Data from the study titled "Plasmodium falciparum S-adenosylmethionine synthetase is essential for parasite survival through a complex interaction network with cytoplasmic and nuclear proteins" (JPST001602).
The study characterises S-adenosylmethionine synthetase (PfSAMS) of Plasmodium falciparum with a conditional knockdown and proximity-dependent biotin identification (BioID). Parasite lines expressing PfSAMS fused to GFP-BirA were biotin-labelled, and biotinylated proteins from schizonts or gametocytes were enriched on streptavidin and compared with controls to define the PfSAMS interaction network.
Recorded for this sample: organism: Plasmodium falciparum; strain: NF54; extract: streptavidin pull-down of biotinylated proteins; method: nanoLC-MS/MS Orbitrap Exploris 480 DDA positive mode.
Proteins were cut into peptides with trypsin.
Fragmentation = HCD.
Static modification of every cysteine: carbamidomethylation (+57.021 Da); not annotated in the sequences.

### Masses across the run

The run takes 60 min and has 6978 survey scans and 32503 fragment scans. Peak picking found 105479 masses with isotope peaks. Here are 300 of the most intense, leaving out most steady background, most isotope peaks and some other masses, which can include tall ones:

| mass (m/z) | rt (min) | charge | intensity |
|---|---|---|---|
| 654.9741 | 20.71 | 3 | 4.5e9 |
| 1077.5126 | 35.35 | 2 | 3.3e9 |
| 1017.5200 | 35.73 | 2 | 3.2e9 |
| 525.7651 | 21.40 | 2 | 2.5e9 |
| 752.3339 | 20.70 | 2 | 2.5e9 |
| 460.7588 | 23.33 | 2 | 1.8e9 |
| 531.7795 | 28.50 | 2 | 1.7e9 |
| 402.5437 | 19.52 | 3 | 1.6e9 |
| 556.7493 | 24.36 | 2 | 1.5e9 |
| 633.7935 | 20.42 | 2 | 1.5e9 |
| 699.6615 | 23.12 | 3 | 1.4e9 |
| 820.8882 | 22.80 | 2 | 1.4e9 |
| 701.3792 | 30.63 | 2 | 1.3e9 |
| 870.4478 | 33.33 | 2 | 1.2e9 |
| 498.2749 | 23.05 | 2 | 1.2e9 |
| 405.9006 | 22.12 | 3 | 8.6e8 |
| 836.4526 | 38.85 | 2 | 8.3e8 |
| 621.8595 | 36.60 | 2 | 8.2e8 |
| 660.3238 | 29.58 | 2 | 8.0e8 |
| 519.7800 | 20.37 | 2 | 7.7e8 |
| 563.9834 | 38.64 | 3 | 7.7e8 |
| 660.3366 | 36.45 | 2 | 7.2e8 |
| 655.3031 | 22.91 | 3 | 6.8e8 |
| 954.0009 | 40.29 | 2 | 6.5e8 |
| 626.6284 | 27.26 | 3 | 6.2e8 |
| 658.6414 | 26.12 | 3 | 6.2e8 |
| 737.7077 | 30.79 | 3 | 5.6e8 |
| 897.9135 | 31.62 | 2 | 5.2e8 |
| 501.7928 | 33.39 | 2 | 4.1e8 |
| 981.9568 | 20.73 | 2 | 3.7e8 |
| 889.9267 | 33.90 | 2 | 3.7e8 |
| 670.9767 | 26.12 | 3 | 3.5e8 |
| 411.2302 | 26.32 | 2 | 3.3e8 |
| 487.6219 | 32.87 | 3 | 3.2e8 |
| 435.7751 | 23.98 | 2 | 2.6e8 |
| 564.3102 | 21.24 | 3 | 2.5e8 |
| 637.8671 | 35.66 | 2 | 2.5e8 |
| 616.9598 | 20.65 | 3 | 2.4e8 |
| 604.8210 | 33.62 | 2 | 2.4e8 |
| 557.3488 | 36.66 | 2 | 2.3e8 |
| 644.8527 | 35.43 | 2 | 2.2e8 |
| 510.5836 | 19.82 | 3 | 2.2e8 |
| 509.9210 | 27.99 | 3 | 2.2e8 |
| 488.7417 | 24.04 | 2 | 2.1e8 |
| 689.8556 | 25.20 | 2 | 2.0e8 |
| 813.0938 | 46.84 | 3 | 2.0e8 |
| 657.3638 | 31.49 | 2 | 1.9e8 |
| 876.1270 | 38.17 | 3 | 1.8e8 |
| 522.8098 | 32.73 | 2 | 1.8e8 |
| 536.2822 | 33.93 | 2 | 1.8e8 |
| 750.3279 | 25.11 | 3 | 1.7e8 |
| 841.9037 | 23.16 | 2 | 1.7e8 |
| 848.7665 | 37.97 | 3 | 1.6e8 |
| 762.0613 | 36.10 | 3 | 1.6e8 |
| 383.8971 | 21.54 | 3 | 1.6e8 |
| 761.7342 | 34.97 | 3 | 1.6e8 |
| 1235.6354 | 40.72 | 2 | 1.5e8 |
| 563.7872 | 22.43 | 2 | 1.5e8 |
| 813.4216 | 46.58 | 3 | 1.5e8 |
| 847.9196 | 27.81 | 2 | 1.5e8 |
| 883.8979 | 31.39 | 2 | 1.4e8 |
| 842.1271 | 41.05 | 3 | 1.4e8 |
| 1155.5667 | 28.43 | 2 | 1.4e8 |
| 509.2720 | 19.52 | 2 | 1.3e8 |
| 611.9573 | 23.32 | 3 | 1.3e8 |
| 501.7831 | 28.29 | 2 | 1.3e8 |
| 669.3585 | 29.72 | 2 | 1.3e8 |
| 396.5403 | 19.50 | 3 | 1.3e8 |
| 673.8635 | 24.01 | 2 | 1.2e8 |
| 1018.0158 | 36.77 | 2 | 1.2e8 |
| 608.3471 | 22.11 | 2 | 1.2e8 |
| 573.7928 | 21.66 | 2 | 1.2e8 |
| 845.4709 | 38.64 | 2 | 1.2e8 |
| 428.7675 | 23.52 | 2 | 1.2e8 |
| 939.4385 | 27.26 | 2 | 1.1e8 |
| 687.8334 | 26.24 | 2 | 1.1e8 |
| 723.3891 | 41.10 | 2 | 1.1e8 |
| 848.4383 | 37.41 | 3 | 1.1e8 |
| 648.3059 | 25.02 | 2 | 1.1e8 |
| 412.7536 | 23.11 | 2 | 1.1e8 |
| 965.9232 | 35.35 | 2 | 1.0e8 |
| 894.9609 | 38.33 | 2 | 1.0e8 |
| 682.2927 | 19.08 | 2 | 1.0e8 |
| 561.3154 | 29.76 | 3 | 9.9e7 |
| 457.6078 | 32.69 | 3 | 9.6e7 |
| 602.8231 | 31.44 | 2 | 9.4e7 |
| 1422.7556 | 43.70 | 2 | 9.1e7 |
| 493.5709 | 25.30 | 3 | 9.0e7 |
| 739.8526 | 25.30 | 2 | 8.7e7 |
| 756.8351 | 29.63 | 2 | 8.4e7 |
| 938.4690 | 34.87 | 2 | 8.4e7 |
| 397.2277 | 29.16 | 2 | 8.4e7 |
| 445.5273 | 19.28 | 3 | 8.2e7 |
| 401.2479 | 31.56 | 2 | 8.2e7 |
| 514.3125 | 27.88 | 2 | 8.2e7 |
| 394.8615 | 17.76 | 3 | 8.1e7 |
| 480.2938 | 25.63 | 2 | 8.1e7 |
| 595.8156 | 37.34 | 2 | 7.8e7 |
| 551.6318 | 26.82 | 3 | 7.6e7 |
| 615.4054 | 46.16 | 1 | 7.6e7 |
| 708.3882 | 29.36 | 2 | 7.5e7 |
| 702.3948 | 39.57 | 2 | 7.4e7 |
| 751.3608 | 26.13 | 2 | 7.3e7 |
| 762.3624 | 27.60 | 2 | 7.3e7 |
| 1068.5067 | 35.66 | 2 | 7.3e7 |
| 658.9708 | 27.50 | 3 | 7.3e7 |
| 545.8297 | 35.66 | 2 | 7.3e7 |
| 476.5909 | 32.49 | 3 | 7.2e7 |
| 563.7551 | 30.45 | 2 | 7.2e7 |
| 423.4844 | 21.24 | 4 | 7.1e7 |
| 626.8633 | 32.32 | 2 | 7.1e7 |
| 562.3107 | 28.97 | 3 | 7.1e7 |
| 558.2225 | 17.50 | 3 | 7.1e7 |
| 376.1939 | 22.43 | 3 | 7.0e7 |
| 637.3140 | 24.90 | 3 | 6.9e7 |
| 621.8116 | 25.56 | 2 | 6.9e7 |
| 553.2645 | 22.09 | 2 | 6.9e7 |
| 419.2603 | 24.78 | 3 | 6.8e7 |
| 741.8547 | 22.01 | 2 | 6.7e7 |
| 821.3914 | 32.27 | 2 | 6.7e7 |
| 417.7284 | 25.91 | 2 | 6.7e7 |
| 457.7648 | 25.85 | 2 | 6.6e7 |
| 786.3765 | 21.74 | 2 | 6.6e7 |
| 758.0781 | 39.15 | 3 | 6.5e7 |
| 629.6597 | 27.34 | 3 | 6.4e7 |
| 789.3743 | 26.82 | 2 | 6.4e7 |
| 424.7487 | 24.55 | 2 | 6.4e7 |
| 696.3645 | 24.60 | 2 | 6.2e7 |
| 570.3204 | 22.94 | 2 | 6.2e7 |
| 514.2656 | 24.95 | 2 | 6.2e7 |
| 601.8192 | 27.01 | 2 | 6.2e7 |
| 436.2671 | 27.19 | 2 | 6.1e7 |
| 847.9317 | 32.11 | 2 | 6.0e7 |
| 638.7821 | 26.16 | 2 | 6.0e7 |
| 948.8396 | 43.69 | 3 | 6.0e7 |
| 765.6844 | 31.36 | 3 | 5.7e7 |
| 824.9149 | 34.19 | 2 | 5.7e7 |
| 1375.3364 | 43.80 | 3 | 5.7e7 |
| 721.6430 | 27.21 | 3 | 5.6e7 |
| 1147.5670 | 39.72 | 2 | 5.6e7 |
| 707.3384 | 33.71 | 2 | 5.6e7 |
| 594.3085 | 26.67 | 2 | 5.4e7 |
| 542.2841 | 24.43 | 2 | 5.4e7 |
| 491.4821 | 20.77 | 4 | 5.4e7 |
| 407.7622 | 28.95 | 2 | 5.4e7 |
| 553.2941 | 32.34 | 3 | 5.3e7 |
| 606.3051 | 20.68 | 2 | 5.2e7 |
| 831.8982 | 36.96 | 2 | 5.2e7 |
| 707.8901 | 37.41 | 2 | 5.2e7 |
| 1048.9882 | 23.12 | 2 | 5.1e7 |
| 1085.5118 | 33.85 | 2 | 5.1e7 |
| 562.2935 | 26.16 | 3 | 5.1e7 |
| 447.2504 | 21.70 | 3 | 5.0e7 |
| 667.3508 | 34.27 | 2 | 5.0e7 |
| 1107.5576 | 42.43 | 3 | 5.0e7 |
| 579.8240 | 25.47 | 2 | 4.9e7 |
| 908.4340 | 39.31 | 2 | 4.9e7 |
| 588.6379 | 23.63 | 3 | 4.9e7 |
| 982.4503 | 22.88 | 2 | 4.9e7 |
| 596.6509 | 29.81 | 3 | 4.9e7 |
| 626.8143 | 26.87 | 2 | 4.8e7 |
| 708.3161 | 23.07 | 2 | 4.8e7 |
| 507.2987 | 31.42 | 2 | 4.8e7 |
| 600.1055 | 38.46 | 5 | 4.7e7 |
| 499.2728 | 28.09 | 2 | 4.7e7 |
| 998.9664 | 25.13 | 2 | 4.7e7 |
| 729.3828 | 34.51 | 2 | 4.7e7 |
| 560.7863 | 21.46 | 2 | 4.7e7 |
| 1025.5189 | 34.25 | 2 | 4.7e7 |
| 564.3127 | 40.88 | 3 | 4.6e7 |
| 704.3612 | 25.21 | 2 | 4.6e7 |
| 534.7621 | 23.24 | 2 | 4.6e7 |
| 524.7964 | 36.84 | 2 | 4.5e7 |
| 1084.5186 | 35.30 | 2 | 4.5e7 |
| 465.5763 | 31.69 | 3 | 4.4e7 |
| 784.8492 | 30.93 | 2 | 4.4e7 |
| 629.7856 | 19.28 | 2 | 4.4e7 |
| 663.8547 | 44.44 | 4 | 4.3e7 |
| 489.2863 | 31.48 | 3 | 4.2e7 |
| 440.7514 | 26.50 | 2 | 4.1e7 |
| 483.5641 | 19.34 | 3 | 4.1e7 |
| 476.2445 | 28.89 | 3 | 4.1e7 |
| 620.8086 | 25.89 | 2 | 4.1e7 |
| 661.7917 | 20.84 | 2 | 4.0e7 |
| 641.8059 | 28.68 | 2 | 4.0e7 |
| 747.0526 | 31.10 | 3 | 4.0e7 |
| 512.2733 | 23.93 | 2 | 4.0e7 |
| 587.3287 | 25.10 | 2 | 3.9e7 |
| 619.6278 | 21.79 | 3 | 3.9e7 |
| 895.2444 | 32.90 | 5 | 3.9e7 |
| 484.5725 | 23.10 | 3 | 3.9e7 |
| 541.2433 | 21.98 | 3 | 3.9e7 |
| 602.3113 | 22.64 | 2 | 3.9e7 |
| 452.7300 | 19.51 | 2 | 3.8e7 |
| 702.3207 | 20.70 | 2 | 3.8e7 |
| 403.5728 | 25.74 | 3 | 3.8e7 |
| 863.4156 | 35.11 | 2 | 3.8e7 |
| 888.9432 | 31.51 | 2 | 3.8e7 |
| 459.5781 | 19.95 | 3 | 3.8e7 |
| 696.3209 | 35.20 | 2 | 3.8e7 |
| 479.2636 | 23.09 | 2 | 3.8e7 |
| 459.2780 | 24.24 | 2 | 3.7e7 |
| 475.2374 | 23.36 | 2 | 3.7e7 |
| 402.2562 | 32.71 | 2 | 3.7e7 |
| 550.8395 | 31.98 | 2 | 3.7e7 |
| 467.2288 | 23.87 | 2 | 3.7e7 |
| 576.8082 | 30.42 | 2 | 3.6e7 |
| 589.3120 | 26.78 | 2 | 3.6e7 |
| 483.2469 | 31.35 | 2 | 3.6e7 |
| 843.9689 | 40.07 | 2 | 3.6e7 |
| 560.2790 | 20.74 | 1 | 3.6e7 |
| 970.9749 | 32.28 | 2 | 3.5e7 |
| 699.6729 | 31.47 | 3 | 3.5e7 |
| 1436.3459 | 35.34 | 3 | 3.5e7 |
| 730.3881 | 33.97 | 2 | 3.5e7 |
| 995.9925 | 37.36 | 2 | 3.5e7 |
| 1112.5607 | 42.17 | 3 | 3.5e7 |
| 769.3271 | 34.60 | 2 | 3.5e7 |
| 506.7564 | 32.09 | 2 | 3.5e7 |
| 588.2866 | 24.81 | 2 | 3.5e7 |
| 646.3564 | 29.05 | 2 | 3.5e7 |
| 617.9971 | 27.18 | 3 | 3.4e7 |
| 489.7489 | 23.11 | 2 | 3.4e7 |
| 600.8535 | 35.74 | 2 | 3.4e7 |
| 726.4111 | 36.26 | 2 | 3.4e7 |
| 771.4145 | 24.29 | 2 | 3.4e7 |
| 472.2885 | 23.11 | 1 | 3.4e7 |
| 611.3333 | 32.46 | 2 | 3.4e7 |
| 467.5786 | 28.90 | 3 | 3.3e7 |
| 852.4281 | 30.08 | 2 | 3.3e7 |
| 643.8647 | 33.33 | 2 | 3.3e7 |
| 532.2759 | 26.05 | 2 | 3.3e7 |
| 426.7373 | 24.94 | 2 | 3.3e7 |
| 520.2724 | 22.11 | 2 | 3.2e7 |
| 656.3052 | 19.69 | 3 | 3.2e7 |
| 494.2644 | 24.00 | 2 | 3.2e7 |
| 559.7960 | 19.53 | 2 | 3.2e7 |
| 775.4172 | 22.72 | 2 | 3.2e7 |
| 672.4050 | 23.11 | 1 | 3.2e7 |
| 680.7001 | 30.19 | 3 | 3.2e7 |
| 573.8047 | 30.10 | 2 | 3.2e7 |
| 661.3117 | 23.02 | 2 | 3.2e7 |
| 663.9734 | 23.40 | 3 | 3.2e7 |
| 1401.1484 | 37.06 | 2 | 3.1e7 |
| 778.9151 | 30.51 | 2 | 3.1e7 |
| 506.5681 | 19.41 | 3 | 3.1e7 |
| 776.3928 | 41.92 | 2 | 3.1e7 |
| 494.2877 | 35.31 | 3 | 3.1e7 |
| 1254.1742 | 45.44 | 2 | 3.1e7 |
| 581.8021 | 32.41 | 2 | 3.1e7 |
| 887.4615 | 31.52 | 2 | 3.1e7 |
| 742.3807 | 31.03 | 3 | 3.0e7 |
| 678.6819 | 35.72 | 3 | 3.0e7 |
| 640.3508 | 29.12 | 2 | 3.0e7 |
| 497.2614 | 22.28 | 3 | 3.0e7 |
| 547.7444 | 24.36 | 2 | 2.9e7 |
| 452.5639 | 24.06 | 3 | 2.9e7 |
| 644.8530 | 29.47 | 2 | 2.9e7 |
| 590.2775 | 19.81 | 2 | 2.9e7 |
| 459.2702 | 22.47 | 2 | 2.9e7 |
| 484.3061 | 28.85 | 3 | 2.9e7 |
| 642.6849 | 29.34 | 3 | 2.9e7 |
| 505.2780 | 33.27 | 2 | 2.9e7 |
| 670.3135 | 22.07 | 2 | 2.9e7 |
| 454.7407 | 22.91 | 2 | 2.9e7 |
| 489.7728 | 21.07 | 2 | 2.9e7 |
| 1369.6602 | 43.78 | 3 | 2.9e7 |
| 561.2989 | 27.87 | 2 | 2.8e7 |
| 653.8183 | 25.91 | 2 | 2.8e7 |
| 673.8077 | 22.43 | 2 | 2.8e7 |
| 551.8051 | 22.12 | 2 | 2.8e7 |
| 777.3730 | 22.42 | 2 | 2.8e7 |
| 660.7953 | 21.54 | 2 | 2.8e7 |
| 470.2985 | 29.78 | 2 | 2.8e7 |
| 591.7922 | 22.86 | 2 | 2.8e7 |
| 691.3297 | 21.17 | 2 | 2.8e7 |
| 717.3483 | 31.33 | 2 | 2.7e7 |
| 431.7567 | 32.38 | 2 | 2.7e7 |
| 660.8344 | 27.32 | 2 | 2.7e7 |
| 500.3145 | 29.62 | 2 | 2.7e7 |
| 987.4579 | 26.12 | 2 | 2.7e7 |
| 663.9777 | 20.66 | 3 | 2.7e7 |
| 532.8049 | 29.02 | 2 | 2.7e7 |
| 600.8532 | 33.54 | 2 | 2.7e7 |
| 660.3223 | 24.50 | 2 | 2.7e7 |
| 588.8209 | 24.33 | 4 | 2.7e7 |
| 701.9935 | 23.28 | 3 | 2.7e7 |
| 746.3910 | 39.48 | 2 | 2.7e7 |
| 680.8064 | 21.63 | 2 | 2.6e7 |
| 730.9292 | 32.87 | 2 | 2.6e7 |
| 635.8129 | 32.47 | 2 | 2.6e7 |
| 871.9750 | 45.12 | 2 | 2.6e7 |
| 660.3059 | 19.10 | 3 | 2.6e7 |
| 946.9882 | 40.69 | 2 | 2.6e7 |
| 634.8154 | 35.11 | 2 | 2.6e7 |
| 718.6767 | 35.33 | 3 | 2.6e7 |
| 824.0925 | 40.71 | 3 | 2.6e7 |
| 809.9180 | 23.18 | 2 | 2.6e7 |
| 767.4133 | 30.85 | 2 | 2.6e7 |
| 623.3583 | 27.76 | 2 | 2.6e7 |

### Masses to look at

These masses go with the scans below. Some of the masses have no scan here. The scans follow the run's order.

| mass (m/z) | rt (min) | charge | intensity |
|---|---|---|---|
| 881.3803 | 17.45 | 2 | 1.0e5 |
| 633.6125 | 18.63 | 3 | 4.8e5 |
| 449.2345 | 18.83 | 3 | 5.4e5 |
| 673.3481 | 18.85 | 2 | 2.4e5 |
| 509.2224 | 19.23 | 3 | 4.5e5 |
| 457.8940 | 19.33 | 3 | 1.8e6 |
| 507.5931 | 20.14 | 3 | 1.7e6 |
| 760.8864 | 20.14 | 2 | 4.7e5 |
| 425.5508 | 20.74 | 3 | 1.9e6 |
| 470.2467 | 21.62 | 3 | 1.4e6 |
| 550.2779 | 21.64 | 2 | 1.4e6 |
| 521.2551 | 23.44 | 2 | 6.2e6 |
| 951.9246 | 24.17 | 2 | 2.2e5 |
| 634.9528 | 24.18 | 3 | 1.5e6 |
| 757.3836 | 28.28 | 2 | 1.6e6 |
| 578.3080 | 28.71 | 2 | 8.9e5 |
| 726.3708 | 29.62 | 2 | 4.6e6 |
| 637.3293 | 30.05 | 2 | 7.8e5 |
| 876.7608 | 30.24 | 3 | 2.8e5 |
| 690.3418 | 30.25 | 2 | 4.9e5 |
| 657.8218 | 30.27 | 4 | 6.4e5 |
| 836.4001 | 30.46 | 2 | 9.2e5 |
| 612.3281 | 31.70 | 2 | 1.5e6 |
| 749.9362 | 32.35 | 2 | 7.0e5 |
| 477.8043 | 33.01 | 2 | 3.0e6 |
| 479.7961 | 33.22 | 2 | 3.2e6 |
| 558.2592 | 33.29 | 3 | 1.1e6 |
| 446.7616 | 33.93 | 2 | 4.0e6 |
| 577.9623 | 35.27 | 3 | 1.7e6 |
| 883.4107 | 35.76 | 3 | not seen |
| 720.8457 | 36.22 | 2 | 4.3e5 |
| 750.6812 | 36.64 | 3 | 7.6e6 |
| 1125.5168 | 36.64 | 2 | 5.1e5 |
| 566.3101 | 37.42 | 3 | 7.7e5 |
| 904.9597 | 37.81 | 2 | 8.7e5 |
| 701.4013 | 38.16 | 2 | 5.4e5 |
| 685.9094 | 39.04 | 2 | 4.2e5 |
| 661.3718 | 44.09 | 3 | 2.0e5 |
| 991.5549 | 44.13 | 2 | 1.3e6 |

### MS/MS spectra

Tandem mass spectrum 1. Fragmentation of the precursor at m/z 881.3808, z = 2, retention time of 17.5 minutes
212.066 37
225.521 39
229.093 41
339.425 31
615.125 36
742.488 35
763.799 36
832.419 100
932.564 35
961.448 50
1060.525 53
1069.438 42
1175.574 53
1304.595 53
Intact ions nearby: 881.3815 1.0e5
Ion assignments: {"212.066": "b2-NH3", "229.093": "b2", "832.419": "y8", "961.448": "y9", "1060.525": "y10", "1175.574": "y11", "1304.595": "y12"}
Candidates:
1. NNNDEDVESNNADALK [0.90]

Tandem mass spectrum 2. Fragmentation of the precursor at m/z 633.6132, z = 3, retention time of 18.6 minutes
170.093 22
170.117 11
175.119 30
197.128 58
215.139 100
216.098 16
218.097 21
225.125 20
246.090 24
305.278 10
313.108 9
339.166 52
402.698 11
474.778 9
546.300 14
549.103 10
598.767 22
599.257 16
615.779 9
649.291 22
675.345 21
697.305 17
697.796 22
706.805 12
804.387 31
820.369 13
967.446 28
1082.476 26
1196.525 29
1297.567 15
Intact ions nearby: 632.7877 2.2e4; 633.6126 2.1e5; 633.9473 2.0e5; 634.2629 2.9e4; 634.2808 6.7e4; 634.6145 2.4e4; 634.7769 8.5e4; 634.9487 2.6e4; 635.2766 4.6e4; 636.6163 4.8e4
Ion assignments: {"175.119": "y1", "215.139": "a2", "216.098": "NT internal", "218.097": "NM-CO internal", "225.125": "b2-H2O", "246.090": "NM internal", "339.166": "b3-H2O", "402.698": "y6 2+", "546.300": "y4", "598.767": "y9 2+", "649.291": "y10 2+", "675.345": "y5", "697.305": "y11-H2O 2+", "697.796": "y11-NH3 2+", "804.387": "y6", "967.446": "y7", "1082.476": "y8", "1196.525": "y9", "1297.567": "y10"}
Candidates:
1. EINMNTNDYEENEKR [0.99]

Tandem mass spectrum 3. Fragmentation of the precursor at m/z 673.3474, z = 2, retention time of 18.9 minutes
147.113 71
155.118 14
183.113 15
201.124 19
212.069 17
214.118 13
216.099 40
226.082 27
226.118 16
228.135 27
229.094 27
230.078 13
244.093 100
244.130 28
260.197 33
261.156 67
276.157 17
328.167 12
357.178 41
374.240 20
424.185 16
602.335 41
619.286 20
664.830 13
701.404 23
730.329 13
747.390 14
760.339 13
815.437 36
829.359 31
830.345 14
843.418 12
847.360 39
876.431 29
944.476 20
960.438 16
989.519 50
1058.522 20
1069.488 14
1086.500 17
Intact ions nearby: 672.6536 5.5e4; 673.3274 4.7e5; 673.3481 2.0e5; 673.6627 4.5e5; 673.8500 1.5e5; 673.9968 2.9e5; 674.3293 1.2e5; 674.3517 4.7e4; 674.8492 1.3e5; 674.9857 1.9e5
Ion assignments: {"147.113": "y1", "216.099": "a2", "226.082": "b2-H2O", "244.093": "b2", "260.197": "y2", "357.178": "b3", "664.830": "prec-NH3 2+", "747.390": "y6", "876.431": "y7", "989.519": "y8", "1086.500": "b9"}
Candidates:
1. NEIIEKEDDIK [0.99]
Probable second peptide in the scan: INDKCESINENVNNINK/3 at m/z 673.33, with b2 228.135, y2 261.156, y3 374.240, y7 815.437, b7 847.360, y8 944.476, y9 1058.522

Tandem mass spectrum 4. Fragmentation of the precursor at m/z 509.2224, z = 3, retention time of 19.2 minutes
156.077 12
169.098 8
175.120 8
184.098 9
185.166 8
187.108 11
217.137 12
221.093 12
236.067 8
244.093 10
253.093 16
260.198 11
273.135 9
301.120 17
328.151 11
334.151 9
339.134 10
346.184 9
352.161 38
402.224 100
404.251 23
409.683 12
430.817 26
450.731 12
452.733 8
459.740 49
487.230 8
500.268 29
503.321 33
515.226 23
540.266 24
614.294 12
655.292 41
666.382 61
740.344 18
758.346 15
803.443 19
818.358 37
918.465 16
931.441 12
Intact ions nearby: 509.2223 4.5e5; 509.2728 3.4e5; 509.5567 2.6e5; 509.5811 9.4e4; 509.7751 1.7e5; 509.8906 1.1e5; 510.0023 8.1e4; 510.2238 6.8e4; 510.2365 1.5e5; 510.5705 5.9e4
Ion assignments: {"175.120": "y1", "221.093": "b2", "328.151": "y6 2+", "346.184": "y3", "409.683": "y7 2+", "540.266": "y5", "655.292": "y6", "818.358": "y7", "931.441": "y8"}
Candidates:
1. YGNEMLYN[Deamidated]GHNGR [0.99]

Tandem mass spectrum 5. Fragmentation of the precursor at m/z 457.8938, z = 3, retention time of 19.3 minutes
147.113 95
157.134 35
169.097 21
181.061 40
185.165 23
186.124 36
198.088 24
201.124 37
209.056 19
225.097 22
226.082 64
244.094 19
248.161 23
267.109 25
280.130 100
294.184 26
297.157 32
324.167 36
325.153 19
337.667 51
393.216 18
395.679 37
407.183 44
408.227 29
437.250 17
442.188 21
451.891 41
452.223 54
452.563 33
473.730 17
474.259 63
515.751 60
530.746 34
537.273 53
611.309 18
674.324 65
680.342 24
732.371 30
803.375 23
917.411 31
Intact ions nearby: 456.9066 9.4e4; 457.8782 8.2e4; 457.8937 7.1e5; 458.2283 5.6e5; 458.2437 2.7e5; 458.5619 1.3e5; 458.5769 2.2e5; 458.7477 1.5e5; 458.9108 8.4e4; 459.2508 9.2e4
Ion assignments: {"147.113": "y1", "225.097": "b2-H2O", "226.082": "b2-NH3", "244.094": "NE internal", "267.109": "EH internal", "294.184": "y2", "324.167": "b3-H2O", "325.153": "b3-NH3", "337.667": "y5 2+", "408.227": "y3", "437.250": "b4-H2O", "451.891": "prec-H2O 3+", "452.223": "prec-NH3 3+", "473.730": "b8-H2O 2+", "515.751": "y8 2+", "530.746": "b9-H2O 2+", "537.273": "y4", "674.324": "y5", "680.342": "b6-H2O", "803.375": "y6", "917.411": "y7"}
Candidates:
1. QNVLNEHENFK [0.99]

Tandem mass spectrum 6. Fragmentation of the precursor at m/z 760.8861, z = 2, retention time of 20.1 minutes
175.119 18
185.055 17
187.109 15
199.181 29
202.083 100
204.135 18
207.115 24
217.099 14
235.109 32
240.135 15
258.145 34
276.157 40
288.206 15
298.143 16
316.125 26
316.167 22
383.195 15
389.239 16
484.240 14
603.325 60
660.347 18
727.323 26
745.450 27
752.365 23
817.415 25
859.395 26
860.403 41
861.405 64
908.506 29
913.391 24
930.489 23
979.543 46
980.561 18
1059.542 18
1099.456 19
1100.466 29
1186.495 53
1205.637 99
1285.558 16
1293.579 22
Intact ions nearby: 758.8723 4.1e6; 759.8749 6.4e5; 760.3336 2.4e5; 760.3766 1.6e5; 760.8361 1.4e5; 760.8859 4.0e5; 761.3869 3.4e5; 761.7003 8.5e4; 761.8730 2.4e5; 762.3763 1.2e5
Ion assignments: {"185.055": "b2-NH3", "202.083": "b2", "207.115": "AY-CO internal", "235.109": "AY internal", "258.145": "y2-H2O", "276.157": "y2", "316.125": "b3", "389.239": "y3", "603.325": "y10 2+", "660.347": "y11 2+", "745.450": "y6", "752.365": "prec-NH3 2+", "908.506": "y7", "979.543": "y8", "1205.637": "y10"}
Candidates:
1. SNNPEAYKEVIEK [0.99]

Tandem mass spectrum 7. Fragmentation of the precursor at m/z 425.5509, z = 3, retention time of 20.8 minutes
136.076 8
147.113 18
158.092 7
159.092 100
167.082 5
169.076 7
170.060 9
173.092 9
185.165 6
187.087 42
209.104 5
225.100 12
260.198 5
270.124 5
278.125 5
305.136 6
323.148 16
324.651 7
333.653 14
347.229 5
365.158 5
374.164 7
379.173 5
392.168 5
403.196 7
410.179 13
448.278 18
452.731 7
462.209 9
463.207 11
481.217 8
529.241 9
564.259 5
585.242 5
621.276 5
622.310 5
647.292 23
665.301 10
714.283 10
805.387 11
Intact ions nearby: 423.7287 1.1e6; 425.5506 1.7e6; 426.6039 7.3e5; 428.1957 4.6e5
Ion assignments: {"147.113": "y1", "260.198": "y2", "347.229": "y3", "448.278": "y4", "585.242": "b5", "714.283": "b6"}
Candidates:
1. AFHNDEITSIK [0.90]

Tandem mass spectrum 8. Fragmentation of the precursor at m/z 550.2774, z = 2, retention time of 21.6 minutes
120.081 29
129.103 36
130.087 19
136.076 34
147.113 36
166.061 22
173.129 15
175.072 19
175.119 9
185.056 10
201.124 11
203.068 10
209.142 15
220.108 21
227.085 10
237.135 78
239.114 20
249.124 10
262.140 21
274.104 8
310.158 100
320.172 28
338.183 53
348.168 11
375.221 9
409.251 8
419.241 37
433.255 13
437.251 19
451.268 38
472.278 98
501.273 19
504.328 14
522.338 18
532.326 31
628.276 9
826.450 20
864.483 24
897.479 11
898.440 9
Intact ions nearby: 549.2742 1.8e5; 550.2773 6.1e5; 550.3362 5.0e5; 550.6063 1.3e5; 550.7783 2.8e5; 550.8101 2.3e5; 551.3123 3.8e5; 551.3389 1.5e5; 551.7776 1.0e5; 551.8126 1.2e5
Ion assignments: {"129.103": "y1-H2O", "130.087": "y1-NH3", "147.113": "y1", "175.072": "a2", "185.056": "b2-H2O", "203.068": "b2", "262.140": "y2", "274.104": "b3", "375.221": "y3", "472.278": "y4", "628.276": "b4", "826.450": "y5", "897.479": "y6"}
Candidates:
1. DSAK[Biotin]PLDK [0.90]

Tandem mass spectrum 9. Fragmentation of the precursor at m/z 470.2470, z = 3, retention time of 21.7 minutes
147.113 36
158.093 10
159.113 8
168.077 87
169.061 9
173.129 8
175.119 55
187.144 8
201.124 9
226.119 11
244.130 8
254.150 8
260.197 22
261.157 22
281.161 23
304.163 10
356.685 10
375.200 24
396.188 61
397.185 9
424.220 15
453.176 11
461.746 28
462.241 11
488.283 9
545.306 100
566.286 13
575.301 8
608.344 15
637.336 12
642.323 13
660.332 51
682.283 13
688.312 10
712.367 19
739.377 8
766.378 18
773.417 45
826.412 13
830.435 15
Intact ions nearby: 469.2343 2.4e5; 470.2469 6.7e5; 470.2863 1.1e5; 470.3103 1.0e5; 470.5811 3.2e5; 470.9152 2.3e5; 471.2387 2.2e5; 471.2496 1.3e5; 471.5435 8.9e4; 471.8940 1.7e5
Ion assignments: {"147.113": "y1", "159.113": "a2", "244.130": "y2-NH3", "261.157": "y2", "424.220": "y3", "566.286": "b10-NH3 2+", "608.344": "y5", "688.312": "b6"}
Candidates:
1. VSYHNSIALYNK [0.99]

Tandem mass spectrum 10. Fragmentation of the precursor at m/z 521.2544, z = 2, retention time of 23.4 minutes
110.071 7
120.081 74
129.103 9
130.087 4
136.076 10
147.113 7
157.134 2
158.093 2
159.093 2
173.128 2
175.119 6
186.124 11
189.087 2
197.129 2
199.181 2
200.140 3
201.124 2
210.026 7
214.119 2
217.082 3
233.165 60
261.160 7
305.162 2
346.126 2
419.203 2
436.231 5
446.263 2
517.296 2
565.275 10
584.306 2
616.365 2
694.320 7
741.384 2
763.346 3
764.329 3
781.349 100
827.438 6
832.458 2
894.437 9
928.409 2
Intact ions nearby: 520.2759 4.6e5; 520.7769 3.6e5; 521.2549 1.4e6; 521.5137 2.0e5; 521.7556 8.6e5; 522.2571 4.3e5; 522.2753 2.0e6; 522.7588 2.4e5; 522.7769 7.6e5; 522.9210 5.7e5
Ion assignments: {"120.081": "F immonium", "158.093": "y1-NH3", "173.128": "IS-CO internal", "175.119": "y1", "189.087": "SE-CO internal", "201.124": "IS internal", "217.082": "SE internal", "233.165": "a2", "261.160": "b2", "305.162": "y2-NH3", "346.126": "SEE internal", "419.203": "y3-NH3", "436.231": "y3", "565.275": "y4", "694.320": "y5", "763.346": "y6-H2O", "764.329": "y6-NH3", "781.349": "y6", "894.437": "y7"}
Candidates:
1. FISEENFR [0.99]

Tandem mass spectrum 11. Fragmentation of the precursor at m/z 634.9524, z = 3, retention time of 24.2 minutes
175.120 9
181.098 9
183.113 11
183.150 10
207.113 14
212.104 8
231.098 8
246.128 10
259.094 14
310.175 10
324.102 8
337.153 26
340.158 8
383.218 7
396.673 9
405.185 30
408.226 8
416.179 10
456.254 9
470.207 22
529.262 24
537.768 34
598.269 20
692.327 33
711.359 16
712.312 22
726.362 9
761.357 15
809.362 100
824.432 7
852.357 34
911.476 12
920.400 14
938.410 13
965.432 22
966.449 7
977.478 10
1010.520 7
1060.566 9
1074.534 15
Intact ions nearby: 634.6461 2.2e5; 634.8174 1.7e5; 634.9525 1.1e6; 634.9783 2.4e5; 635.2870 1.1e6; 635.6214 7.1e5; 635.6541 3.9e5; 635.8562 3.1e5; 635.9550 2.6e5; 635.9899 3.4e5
Ion assignments: {"212.104": "PN internal", "310.175": "y2", "324.102": "YC internal", "396.673": "y7-NH3 2+", "405.185": "y7 2+", "416.179": "b4", "470.207": "y3", "529.262": "b5", "598.269": "y5", "692.327": "b6", "712.312": "y6", "809.362": "y7", "852.357": "b7", "920.400": "y8-H2O", "938.410": "y8", "965.432": "b8"}
Candidates:
1. DKGDIYCIEPNGACYK [0.99]

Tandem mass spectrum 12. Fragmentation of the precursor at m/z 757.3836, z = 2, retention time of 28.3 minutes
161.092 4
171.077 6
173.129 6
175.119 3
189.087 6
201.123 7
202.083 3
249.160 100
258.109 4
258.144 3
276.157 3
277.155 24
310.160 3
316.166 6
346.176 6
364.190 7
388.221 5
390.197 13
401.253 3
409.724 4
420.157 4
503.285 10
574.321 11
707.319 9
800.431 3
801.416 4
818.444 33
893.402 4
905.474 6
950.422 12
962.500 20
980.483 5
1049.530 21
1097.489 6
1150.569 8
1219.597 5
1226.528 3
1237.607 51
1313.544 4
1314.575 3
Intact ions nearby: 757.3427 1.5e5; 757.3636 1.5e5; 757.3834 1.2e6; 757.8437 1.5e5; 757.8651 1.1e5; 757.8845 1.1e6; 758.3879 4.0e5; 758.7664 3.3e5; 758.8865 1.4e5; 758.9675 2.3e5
Ion assignments: {"161.092": "ST-CO internal", "171.077": "ST-H2O internal", "173.129": "IS-CO internal", "189.087": "ST internal", "201.123": "IS internal", "249.160": "a2", "258.144": "y2-H2O", "276.157": "y2", "277.155": "b2", "316.166": "PFA internal", "346.176": "b3-H2O", "364.190": "b3", "390.197": "y3", "409.724": "y7 2+", "503.285": "y4", "574.321": "y5", "800.431": "y7-H2O", "801.416": "y7-NH3", "818.444": "y7", "905.474": "y8", "962.500": "y9", "1049.530": "y10", "1150.569": "y11", "1219.597": "y12-H2O", "1237.607": "y12"}
Candidates:
1. YISTSGSPFALNEK [0.99]

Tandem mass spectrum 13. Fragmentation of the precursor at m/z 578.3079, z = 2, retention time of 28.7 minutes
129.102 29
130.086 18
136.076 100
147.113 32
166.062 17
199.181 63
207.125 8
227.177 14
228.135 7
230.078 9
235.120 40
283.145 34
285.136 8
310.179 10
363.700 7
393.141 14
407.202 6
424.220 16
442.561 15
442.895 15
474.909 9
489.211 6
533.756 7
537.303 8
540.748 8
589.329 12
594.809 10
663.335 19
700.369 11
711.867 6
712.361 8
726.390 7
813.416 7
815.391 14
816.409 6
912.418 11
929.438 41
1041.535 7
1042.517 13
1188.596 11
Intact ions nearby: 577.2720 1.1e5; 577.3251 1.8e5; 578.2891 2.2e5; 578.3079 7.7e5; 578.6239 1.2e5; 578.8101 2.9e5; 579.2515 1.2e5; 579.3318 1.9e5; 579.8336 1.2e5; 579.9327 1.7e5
Ion assignments: {"129.102": "y1-H2O", "130.086": "y1-NH3", "136.076": "Y immonium", "147.113": "y1", "199.181": "a2", "227.177": "b2", "228.135": "LN internal", "230.078": "ND internal", "310.179": "y2", "393.141": "NDY internal", "424.220": "y3", "537.303": "y4", "700.369": "y5", "815.391": "y6", "912.418": "y7-NH3", "929.438": "y7", "1042.517": "y8"}
Candidates:
1. LLNDYLNYK [0.99]

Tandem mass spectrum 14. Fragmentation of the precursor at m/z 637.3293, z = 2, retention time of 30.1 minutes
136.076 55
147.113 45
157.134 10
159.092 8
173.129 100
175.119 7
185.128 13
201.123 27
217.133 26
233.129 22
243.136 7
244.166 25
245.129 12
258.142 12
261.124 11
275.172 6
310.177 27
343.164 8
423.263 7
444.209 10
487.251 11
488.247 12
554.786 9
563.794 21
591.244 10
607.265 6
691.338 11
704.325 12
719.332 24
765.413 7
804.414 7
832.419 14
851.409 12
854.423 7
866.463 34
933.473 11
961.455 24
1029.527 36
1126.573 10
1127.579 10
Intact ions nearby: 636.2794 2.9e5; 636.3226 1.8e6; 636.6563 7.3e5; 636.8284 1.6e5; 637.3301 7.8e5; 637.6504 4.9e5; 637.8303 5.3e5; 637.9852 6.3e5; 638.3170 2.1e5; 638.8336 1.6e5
Ion assignments: {"136.076": "Y immonium", "147.113": "y1", "217.133": "a2", "233.129": "PY-CO internal", "245.129": "b2", "261.124": "PY internal", "310.177": "y2", "343.164": "DNI internal", "423.263": "y3", "444.209": "TDNI internal", "554.786": "y9-H2O 2+", "563.794": "y9 2+", "591.244": "PYTDN internal", "704.325": "PYTDNI internal", "765.413": "y6", "866.463": "y7", "1029.527": "y8", "1126.573": "y9", "1127.579": "y9 13C"}
Candidates:
1. FPYTDNIIYK [0.99]

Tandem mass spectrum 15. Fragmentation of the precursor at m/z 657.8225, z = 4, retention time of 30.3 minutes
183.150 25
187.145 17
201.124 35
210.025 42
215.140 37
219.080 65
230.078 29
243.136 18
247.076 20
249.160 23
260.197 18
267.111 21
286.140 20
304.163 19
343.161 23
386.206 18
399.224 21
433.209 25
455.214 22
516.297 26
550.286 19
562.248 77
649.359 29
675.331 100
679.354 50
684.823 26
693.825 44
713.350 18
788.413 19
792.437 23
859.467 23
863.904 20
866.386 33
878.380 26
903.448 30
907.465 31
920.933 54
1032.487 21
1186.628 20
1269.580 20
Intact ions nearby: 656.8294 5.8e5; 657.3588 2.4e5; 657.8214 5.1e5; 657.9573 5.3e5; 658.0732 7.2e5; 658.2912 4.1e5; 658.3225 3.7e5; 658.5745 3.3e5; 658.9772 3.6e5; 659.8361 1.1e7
Ion assignments: {"304.163": "y2", "386.206": "b3", "433.209": "y3", "455.214": "PLED internal", "562.248": "y4", "675.331": "y5", "684.823": "b12-H2O 2+", "693.825": "b12 2+", "713.350": "b6", "788.413": "y6", "903.448": "y7", "920.933": "b16 2+", "1032.487": "y8"}
Candidates:
1. KQEPTEAEKDETPLEDIIEEER [0.90]

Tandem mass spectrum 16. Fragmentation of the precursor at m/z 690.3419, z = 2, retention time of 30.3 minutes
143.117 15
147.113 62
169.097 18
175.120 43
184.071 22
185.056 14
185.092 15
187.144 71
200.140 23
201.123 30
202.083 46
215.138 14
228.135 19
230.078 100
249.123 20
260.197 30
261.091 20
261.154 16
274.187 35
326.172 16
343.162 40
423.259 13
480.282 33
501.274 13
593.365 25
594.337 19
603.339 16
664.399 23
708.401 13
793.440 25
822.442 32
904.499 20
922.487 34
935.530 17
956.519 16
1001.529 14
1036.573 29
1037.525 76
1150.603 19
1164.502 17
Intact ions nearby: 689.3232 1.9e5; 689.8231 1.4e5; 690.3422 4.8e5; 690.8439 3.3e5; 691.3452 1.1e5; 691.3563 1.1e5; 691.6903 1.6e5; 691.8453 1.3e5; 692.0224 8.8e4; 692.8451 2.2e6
Ion assignments: {"147.113": "y1", "202.083": "a2", "230.078": "b2", "260.197": "y2", "343.162": "b3", "423.259": "y3", "480.282": "y4", "593.365": "y5", "664.399": "y6", "793.440": "y7", "922.487": "y8", "1037.525": "y9", "1150.603": "y10"}
Candidates:
1. NDLDEEALGYIK [0.99]

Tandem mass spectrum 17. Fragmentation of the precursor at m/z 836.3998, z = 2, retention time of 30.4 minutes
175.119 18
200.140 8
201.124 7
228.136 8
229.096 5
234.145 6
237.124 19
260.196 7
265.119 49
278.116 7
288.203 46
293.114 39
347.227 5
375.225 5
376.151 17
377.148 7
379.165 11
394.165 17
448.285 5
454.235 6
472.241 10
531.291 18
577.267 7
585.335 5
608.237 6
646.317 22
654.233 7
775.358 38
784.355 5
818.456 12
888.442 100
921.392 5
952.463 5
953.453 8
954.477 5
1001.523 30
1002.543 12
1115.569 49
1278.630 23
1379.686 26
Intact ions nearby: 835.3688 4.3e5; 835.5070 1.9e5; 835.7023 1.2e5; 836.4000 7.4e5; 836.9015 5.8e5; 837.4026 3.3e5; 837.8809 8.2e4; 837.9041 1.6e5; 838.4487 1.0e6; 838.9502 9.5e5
Ion assignments: {"175.119": "y1", "200.140": "NI-CO internal", "228.136": "NI internal", "265.119": "a2", "278.116": "YN internal", "288.203": "y2", "293.114": "b2", "376.151": "b3-H2O", "379.165": "TYN internal", "394.165": "b3", "531.291": "y4", "646.317": "y5", "775.358": "y6", "784.355": "b6", "888.442": "y7", "1001.523": "y8", "1115.569": "y9", "1278.630": "y10", "1379.686": "y11"}
Candidates:
1. YETYNILEDQDIR [0.99]

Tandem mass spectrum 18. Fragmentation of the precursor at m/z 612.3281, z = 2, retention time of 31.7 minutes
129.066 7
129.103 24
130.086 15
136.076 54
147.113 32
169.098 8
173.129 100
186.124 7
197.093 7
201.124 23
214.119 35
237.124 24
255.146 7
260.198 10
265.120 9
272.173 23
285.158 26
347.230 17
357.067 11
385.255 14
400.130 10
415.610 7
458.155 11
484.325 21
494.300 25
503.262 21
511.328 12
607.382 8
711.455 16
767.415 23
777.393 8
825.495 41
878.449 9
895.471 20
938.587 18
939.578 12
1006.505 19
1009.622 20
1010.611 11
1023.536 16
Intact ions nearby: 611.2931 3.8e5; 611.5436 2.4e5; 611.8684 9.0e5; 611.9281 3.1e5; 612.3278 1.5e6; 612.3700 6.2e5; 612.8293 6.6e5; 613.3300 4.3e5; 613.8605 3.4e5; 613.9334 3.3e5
Ion assignments: {"129.103": "y1-H2O", "130.086": "y1-NH3", "147.113": "y1", "173.129": "a2", "201.124": "b2", "260.198": "y2", "347.230": "y3", "494.300": "y4", "503.262": "y8-H2O 2+", "607.382": "y5", "767.415": "y6", "878.449": "y7-NH3", "895.471": "y7", "1006.505": "y8-NH3", "1023.536": "y8"}
Candidates:
1. SLQQCIFSIK [0.99]
Probable second peptide in the scan: VNALNNIVLPR/2 at m/z 611.87, with b2 214.119, y2 272.173, b3 285.158, y3 385.255, y4 484.325, y6 711.455, y7 825.495, y8 938.587, y9 1009.622

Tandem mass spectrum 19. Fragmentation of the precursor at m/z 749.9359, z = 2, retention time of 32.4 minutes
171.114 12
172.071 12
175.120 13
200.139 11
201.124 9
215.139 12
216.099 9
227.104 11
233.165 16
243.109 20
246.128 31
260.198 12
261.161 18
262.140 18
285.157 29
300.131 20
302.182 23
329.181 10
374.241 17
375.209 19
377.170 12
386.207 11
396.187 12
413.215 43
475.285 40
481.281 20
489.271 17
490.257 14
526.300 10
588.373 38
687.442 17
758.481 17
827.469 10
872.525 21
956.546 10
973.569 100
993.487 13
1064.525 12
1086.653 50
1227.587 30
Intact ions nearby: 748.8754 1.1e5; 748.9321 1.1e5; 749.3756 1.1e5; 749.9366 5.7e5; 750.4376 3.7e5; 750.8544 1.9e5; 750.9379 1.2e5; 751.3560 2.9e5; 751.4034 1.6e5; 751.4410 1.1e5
Ion assignments: {"171.114": "b2", "172.071": "GN internal", "215.139": "IT internal", "216.099": "TN internal", "243.109": "NQ internal", "260.198": "y2", "285.157": "b3", "300.131": "GNQ internal", "329.181": "ITN internal", "374.241": "y3", "386.207": "TNAV internal", "396.187": "b4-NH3", "413.215": "b4", "475.285": "y4", "526.300": "b5", "588.373": "y5", "687.442": "y6", "758.481": "y7", "872.525": "y8", "956.546": "y9-NH3", "973.569": "y9", "1086.653": "y10"}
Candidates:
1. IGNQITNAVITNLK [0.99]

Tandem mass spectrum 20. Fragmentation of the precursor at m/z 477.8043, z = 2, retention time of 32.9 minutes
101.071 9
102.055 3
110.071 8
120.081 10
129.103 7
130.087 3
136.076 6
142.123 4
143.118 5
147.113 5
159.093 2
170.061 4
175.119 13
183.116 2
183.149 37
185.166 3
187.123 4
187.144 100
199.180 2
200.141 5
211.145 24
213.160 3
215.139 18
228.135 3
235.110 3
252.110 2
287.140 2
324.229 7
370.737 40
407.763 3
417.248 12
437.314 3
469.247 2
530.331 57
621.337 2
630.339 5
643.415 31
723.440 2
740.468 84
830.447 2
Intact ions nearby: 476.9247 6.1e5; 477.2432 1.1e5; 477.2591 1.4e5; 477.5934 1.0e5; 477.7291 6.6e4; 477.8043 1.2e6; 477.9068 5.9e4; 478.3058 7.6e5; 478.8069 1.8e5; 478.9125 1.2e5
Ion assignments: {"102.055": "E immonium", "175.119": "y1", "183.149": "IP-CO internal", "187.144": "a2", "211.145": "IP internal", "215.139": "b2", "324.229": "IPL internal", "370.737": "y6 2+", "417.248": "y3", "437.314": "IPLL internal", "530.331": "y4", "643.415": "y5", "723.440": "y6-NH3", "740.468": "y6"}
Candidates:
1. TIPLLIER [0.99]

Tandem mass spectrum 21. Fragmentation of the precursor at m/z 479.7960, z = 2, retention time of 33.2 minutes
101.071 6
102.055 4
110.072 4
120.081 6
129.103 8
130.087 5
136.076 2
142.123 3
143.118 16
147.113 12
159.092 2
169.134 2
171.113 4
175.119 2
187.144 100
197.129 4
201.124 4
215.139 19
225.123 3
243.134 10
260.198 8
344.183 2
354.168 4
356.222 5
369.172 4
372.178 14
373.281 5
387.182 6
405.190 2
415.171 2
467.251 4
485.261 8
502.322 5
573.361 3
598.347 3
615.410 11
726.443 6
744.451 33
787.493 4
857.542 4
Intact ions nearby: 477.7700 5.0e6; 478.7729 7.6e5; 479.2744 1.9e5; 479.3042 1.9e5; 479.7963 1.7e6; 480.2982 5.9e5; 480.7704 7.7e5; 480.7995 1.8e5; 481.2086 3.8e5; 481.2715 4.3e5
Ion assignments: {"102.055": "E immonium", "129.103": "y1-H2O", "130.087": "y1-NH3", "147.113": "y1", "187.144": "a2", "197.129": "b2-H2O", "215.139": "b2", "225.123": "LE-H2O internal", "243.134": "LE internal", "260.198": "y2", "344.183": "b3", "354.168": "ELE-H2O internal", "356.222": "LEL internal", "372.178": "ELE internal", "373.281": "y3", "485.261": "LELE internal", "502.322": "y4", "615.410": "y5", "726.443": "y6-H2O", "744.451": "y6", "857.542": "y7"}
Candidates:
1. TLELELIK [0.99]

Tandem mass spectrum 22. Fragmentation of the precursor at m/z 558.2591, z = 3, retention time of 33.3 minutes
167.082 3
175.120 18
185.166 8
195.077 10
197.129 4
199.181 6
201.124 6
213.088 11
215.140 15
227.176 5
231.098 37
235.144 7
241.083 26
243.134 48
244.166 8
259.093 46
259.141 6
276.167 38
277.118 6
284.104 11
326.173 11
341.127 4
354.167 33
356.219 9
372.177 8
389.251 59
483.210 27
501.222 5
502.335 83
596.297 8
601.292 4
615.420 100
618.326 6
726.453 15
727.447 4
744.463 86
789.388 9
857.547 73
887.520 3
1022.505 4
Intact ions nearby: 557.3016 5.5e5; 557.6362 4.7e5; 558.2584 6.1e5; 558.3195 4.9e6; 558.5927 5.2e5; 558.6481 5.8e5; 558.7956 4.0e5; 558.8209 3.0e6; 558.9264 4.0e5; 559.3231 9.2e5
Ion assignments: -
Candidates: unassigned

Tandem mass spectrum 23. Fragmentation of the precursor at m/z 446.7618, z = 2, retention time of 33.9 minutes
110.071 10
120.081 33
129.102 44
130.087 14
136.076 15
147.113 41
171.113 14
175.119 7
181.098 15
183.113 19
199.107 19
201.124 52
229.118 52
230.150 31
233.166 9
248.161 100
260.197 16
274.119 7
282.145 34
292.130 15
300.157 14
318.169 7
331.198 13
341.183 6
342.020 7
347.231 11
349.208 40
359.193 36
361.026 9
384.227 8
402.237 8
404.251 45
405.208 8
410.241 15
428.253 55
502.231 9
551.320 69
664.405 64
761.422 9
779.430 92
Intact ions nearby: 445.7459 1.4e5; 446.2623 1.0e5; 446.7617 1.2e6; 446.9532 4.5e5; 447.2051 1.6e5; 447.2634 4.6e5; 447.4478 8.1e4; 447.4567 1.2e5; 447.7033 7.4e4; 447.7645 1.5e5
Ion assignments: {"120.081": "F immonium", "129.102": "y1-H2O", "130.087": "y1-NH3", "147.113": "y1", "201.124": "a2", "229.118": "b2", "260.197": "y2", "274.119": "FGS-H2O internal", "292.130": "FGS internal", "347.231": "y3", "404.251": "y4", "551.320": "y5", "664.405": "y6", "761.422": "y7-H2O", "779.430": "y7"}
Candidates:
1. IDIFGSLK [0.99]

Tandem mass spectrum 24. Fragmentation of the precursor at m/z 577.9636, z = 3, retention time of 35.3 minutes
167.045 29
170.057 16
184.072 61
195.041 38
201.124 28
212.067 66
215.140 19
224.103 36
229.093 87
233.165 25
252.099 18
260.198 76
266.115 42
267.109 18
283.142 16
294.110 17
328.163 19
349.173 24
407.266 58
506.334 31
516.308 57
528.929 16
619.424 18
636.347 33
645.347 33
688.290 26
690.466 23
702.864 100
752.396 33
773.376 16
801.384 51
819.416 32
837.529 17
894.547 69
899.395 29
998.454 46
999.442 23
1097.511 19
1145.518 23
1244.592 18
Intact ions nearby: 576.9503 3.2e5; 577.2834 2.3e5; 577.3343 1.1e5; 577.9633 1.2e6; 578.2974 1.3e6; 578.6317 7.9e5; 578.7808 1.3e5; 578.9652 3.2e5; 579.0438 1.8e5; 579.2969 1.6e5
Ion assignments: {"212.067": "b2-NH3", "229.093": "b2", "260.198": "y2", "267.109": "EH internal", "328.163": "b3", "407.266": "y3", "506.334": "y4", "516.308": "y9 2+", "619.424": "y5", "636.347": "y11-H2O 2+", "645.347": "y11 2+", "702.864": "y12 2+", "752.396": "y13 2+", "837.529": "y7", "894.547": "y8"}
Candidates:
1. NNVDEEHGFALVFIK [0.99]

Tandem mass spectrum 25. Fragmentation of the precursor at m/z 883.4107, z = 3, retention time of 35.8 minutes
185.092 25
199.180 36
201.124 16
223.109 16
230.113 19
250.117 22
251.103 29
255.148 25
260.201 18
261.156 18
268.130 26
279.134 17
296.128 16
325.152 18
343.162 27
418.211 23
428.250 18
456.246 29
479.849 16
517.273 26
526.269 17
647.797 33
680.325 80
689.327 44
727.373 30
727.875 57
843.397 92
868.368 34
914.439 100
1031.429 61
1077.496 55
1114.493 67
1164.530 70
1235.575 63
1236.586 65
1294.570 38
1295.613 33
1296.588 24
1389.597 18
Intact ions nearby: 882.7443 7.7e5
Ion assignments: {"201.124": "TV internal", "223.109": "a2", "251.103": "b2", "343.162": "NLD internal", "456.246": "PTVAS internal", "517.273": "y4", "647.797": "b11-H2O 2+", "680.325": "y5", "689.327": "b6", "843.397": "y6", "914.439": "y7", "1077.496": "y8", "1114.493": "b9", "1164.530": "y9", "1235.575": "y10", "1236.586": "y10 13C", "1294.570": "b11-H2O"}
Candidates:
1. YSTSHIYFDPTVASYAYYNLDR at M+2 [0.90]

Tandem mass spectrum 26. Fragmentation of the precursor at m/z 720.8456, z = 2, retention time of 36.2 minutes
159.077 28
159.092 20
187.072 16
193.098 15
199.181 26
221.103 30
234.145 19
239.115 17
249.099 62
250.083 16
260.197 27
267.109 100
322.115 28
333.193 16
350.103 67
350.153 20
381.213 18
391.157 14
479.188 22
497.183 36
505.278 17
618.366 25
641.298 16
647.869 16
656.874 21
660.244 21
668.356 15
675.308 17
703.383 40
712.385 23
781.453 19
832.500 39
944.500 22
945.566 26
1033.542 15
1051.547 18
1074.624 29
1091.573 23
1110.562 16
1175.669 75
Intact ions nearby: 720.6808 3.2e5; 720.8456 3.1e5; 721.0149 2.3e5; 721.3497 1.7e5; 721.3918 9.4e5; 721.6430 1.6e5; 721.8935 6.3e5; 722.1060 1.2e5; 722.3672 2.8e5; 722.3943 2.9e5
Ion assignments: {"234.145": "y2", "322.115": "a3", "350.103": "b3", "381.213": "y3", "497.183": "b4", "660.244": "b5", "668.356": "y6", "781.453": "y7", "944.500": "y8", "1091.573": "y9"}
Candidates:
1. DN[Ammonia-loss]HFYISSIFSK [0.70]

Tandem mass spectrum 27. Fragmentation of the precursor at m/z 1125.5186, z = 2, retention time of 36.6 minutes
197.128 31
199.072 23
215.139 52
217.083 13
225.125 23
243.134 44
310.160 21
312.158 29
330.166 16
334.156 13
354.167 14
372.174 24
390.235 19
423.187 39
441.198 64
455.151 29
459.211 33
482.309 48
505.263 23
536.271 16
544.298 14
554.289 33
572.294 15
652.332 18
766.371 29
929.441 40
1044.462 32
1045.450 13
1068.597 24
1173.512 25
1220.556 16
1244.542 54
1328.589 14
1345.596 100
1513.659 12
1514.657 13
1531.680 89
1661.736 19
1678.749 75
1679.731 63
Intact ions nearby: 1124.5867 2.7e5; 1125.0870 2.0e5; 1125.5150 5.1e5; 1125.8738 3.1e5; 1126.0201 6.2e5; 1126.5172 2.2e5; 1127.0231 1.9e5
Ion assignments: {"199.072": "ES-H2O internal", "215.139": "a2", "217.083": "ES internal", "225.125": "b2-H2O", "243.134": "b2", "312.158": "IES-H2O internal", "330.166": "IES internal", "334.156": "FW internal", "354.167": "b3-H2O", "372.174": "b3", "390.235": "y3", "441.198": "b4-H2O", "459.211": "b4", "505.263": "y4", "544.298": "a5", "554.289": "b5-H2O", "572.294": "b5", "652.332": "y5", "766.371": "y6", "929.441": "y7", "1044.462": "y8", "1173.512": "y9", "1244.542": "y10", "1328.589": "y11-NH3", "1345.596": "y11", "1513.659": "y12-H2O", "1514.657": "y12-NH3", "1531.680": "y12", "1661.736": "y13-NH3", "1678.749": "y13"}
Candidates:
1. EIESLFWTAEDYNFDKDK [0.99]

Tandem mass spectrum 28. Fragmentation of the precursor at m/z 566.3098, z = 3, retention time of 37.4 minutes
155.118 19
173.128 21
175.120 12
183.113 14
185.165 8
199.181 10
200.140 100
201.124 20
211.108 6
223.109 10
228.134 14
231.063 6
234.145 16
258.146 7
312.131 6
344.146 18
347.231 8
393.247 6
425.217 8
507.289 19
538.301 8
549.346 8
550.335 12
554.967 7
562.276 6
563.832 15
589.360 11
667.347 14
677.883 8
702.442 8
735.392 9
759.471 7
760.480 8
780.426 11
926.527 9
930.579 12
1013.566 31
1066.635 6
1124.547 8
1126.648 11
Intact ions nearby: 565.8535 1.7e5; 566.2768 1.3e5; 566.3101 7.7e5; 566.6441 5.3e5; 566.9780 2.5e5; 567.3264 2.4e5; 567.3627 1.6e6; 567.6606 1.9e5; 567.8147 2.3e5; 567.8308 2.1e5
Ion assignments: {"173.128": "IS-CO internal", "183.113": "IS-H2O internal", "200.140": "a2", "201.124": "IS internal", "211.108": "b2-NH3", "228.134": "b2", "231.063": "DD internal", "234.145": "y2", "312.131": "SSH internal", "344.146": "IDD internal", "347.231": "y3", "425.217": "ISSH internal", "507.289": "y9 2+", "563.832": "y10 2+", "589.360": "y5", "667.347": "b12-NH3 2+", "677.883": "y12 2+", "702.442": "y6", "735.392": "y13 2+", "926.527": "y8", "1013.566": "y9", "1126.648": "y10"}
Candidates:
1. NIDDIISSHILEISK [0.99]

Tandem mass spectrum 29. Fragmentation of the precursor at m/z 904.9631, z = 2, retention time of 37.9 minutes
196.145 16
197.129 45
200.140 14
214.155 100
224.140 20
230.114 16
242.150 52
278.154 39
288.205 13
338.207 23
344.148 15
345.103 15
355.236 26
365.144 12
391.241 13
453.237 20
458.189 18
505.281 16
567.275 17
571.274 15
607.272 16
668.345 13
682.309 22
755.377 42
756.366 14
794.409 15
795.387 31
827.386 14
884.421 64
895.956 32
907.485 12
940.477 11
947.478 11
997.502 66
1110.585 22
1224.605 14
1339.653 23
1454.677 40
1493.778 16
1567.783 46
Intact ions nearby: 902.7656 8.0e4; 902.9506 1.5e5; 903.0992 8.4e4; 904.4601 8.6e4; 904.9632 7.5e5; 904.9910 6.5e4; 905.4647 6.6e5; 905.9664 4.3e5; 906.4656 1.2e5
Ion assignments: {"214.155": "a2", "224.140": "b2-H2O", "242.150": "b2", "278.154": "y2", "338.207": "b3-NH3", "344.148": "LDD internal", "345.103": "DDN internal", "355.236": "b3", "365.144": "SYN internal", "391.241": "y3", "453.237": "b4-NH3", "458.189": "LDDN internal", "505.281": "y4", "567.275": "b5-H2O", "668.345": "y5", "682.309": "b6-NH3", "755.377": "y6", "794.409": "b7-H2O", "795.387": "b7-NH3", "884.421": "y7", "895.956": "prec-H2O 2+", "907.485": "b8-H2O", "997.502": "y8", "1110.585": "y9", "1339.653": "y11", "1454.677": "y12", "1567.783": "y13"}
Candidates:
1. QLLDDNLIESYNIMK [0.99]

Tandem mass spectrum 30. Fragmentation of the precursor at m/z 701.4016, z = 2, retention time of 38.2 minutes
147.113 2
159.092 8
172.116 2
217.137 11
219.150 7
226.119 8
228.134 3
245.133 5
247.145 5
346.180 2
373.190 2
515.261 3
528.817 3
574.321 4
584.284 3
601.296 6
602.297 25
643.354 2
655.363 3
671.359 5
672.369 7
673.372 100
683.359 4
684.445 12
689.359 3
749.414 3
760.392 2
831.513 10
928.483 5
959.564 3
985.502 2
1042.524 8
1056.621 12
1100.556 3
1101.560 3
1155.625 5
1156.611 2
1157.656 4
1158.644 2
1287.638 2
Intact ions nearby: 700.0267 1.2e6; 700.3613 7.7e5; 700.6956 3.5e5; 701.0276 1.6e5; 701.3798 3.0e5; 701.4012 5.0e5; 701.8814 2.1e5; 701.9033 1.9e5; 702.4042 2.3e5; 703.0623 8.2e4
Ion assignments: {"217.137": "a2", "245.133": "b2", "346.180": "b3", "373.190": "PQF internal", "528.817": "y9 2+", "684.445": "y6", "831.513": "y7", "928.483": "b8", "959.564": "y8", "1056.621": "y9", "1157.656": "y10"}
Candidates:
1. MITPQFPLVVTR [0.99]

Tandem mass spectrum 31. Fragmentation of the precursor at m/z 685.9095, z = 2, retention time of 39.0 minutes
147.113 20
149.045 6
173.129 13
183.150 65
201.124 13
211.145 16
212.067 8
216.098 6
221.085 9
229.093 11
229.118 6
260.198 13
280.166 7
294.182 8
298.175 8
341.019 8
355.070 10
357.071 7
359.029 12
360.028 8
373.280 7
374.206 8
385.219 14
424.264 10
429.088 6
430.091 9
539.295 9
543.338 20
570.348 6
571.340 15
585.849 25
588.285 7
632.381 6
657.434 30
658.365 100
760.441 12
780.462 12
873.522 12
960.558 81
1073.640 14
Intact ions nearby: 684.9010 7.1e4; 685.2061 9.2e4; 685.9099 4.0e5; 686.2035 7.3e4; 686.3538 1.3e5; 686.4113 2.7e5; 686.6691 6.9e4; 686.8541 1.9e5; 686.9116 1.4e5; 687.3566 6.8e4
Ion assignments: {"147.113": "y1", "173.129": "a2", "201.124": "b2", "260.198": "y2", "280.166": "b3-H2O", "298.175": "b3", "373.280": "y3", "585.849": "y10 2+", "632.381": "y5", "760.441": "y6", "873.522": "y7", "960.558": "y8", "1073.640": "y9"}
Candidates:
1. LSPISLQCVLLK [0.99]

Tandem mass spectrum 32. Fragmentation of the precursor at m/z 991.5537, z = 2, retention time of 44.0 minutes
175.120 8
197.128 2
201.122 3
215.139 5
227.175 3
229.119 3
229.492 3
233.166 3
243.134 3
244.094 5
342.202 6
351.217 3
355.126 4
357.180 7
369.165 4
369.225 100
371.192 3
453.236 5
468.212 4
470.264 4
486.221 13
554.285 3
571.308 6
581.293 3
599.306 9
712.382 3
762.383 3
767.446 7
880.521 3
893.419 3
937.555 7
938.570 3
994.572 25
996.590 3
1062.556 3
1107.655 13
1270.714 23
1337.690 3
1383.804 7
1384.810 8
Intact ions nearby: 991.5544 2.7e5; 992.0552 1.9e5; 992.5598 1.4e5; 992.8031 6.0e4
Ion assignments: {"175.120": "y1", "201.122": "DL-CO internal", "215.139": "a2", "227.175": "LI internal", "229.119": "DL internal", "243.134": "b2", "244.094": "QD internal", "342.202": "DLI internal", "351.217": "y3-H2O", "357.180": "QDL internal", "369.225": "y3", "371.192": "b3", "468.212": "b4-H2O", "470.264": "QDLI internal", "486.221": "b4", "571.308": "a5", "581.293": "b5-H2O", "599.306": "b5", "712.382": "b6", "767.446": "y7", "880.521": "y8", "937.555": "y9", "994.572": "y10", "1107.655": "y11", "1270.714": "y12", "1383.804": "y13", "1384.810": "y13 13C"}
Candidates:
1. LEQDLIYLGGLGIIDPPR [0.99]

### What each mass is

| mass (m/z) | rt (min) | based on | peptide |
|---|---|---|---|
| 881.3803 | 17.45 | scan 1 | NNNDEDVESNNADALK |
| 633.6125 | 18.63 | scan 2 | EINMNTNDYEENEKR |
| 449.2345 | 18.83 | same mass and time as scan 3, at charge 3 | NEIIEKEDDIK |
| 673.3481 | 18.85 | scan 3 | NEIIEKEDDIK |
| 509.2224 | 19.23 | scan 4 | YGNEMLYN[Deamidated]GHNGR |
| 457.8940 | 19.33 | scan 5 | QNVLNEHENFK |
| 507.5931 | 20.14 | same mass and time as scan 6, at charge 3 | SNNPEAYKEVIEK |
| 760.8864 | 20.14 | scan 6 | SNNPEAYKEVIEK |
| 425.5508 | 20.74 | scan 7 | AFHNDEITSIK |
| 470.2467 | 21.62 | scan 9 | VSYHNSIALYNK |
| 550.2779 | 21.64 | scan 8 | DSAK[Biotin]PLDK |
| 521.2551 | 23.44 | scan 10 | FISEENFR |
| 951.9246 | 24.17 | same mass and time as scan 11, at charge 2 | DKGDIYCIEPNGACYK |
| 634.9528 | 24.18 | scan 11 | DKGDIYCIEPNGACYK |
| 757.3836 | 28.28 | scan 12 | YISTSGSPFALNEK |
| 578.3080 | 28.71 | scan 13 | LLNDYLNYK |
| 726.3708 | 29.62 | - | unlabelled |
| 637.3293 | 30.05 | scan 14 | FPYTDNIIYK |
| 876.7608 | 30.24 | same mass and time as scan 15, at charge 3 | KQEPTEAEKDETPLEDIIEEER |
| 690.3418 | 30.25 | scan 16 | NDLDEEALGYIK |
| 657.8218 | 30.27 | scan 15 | KQEPTEAEKDETPLEDIIEEER |
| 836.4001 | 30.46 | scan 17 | YETYNILEDQDIR |
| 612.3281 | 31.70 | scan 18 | SLQQCIFSIK |
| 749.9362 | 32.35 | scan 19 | IGNQITNAVITNLK |
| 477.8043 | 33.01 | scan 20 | TIPLLIER |
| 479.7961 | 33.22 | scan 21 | TLELELIK |
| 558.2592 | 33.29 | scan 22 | unlabelled |
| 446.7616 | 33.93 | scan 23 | IDIFGSLK |
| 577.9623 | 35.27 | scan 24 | NNVDEEHGFALVFIK |
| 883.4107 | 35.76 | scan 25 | YSTSHIYFDPTVASYAYYNLDR at M+2 |
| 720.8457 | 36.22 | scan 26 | DN[Ammonia-loss]HFYISSIFSK (uncertain) |
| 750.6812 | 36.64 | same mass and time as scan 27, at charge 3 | EIESLFWTAEDYNFDKDK |
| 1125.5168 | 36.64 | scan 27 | EIESLFWTAEDYNFDKDK |
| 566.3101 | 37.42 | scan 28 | NIDDIISSHILEISK |
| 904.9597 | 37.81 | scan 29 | QLLDDNLIESYNIMK |
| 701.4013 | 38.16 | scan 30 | MITPQFPLVVTR |
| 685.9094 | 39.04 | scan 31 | LSPISLQCVLLK |
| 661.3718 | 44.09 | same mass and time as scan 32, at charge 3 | LEQDLIYLGGLGIIDPPR |
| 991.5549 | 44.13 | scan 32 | LEQDLIYLGGLGIIDPPR |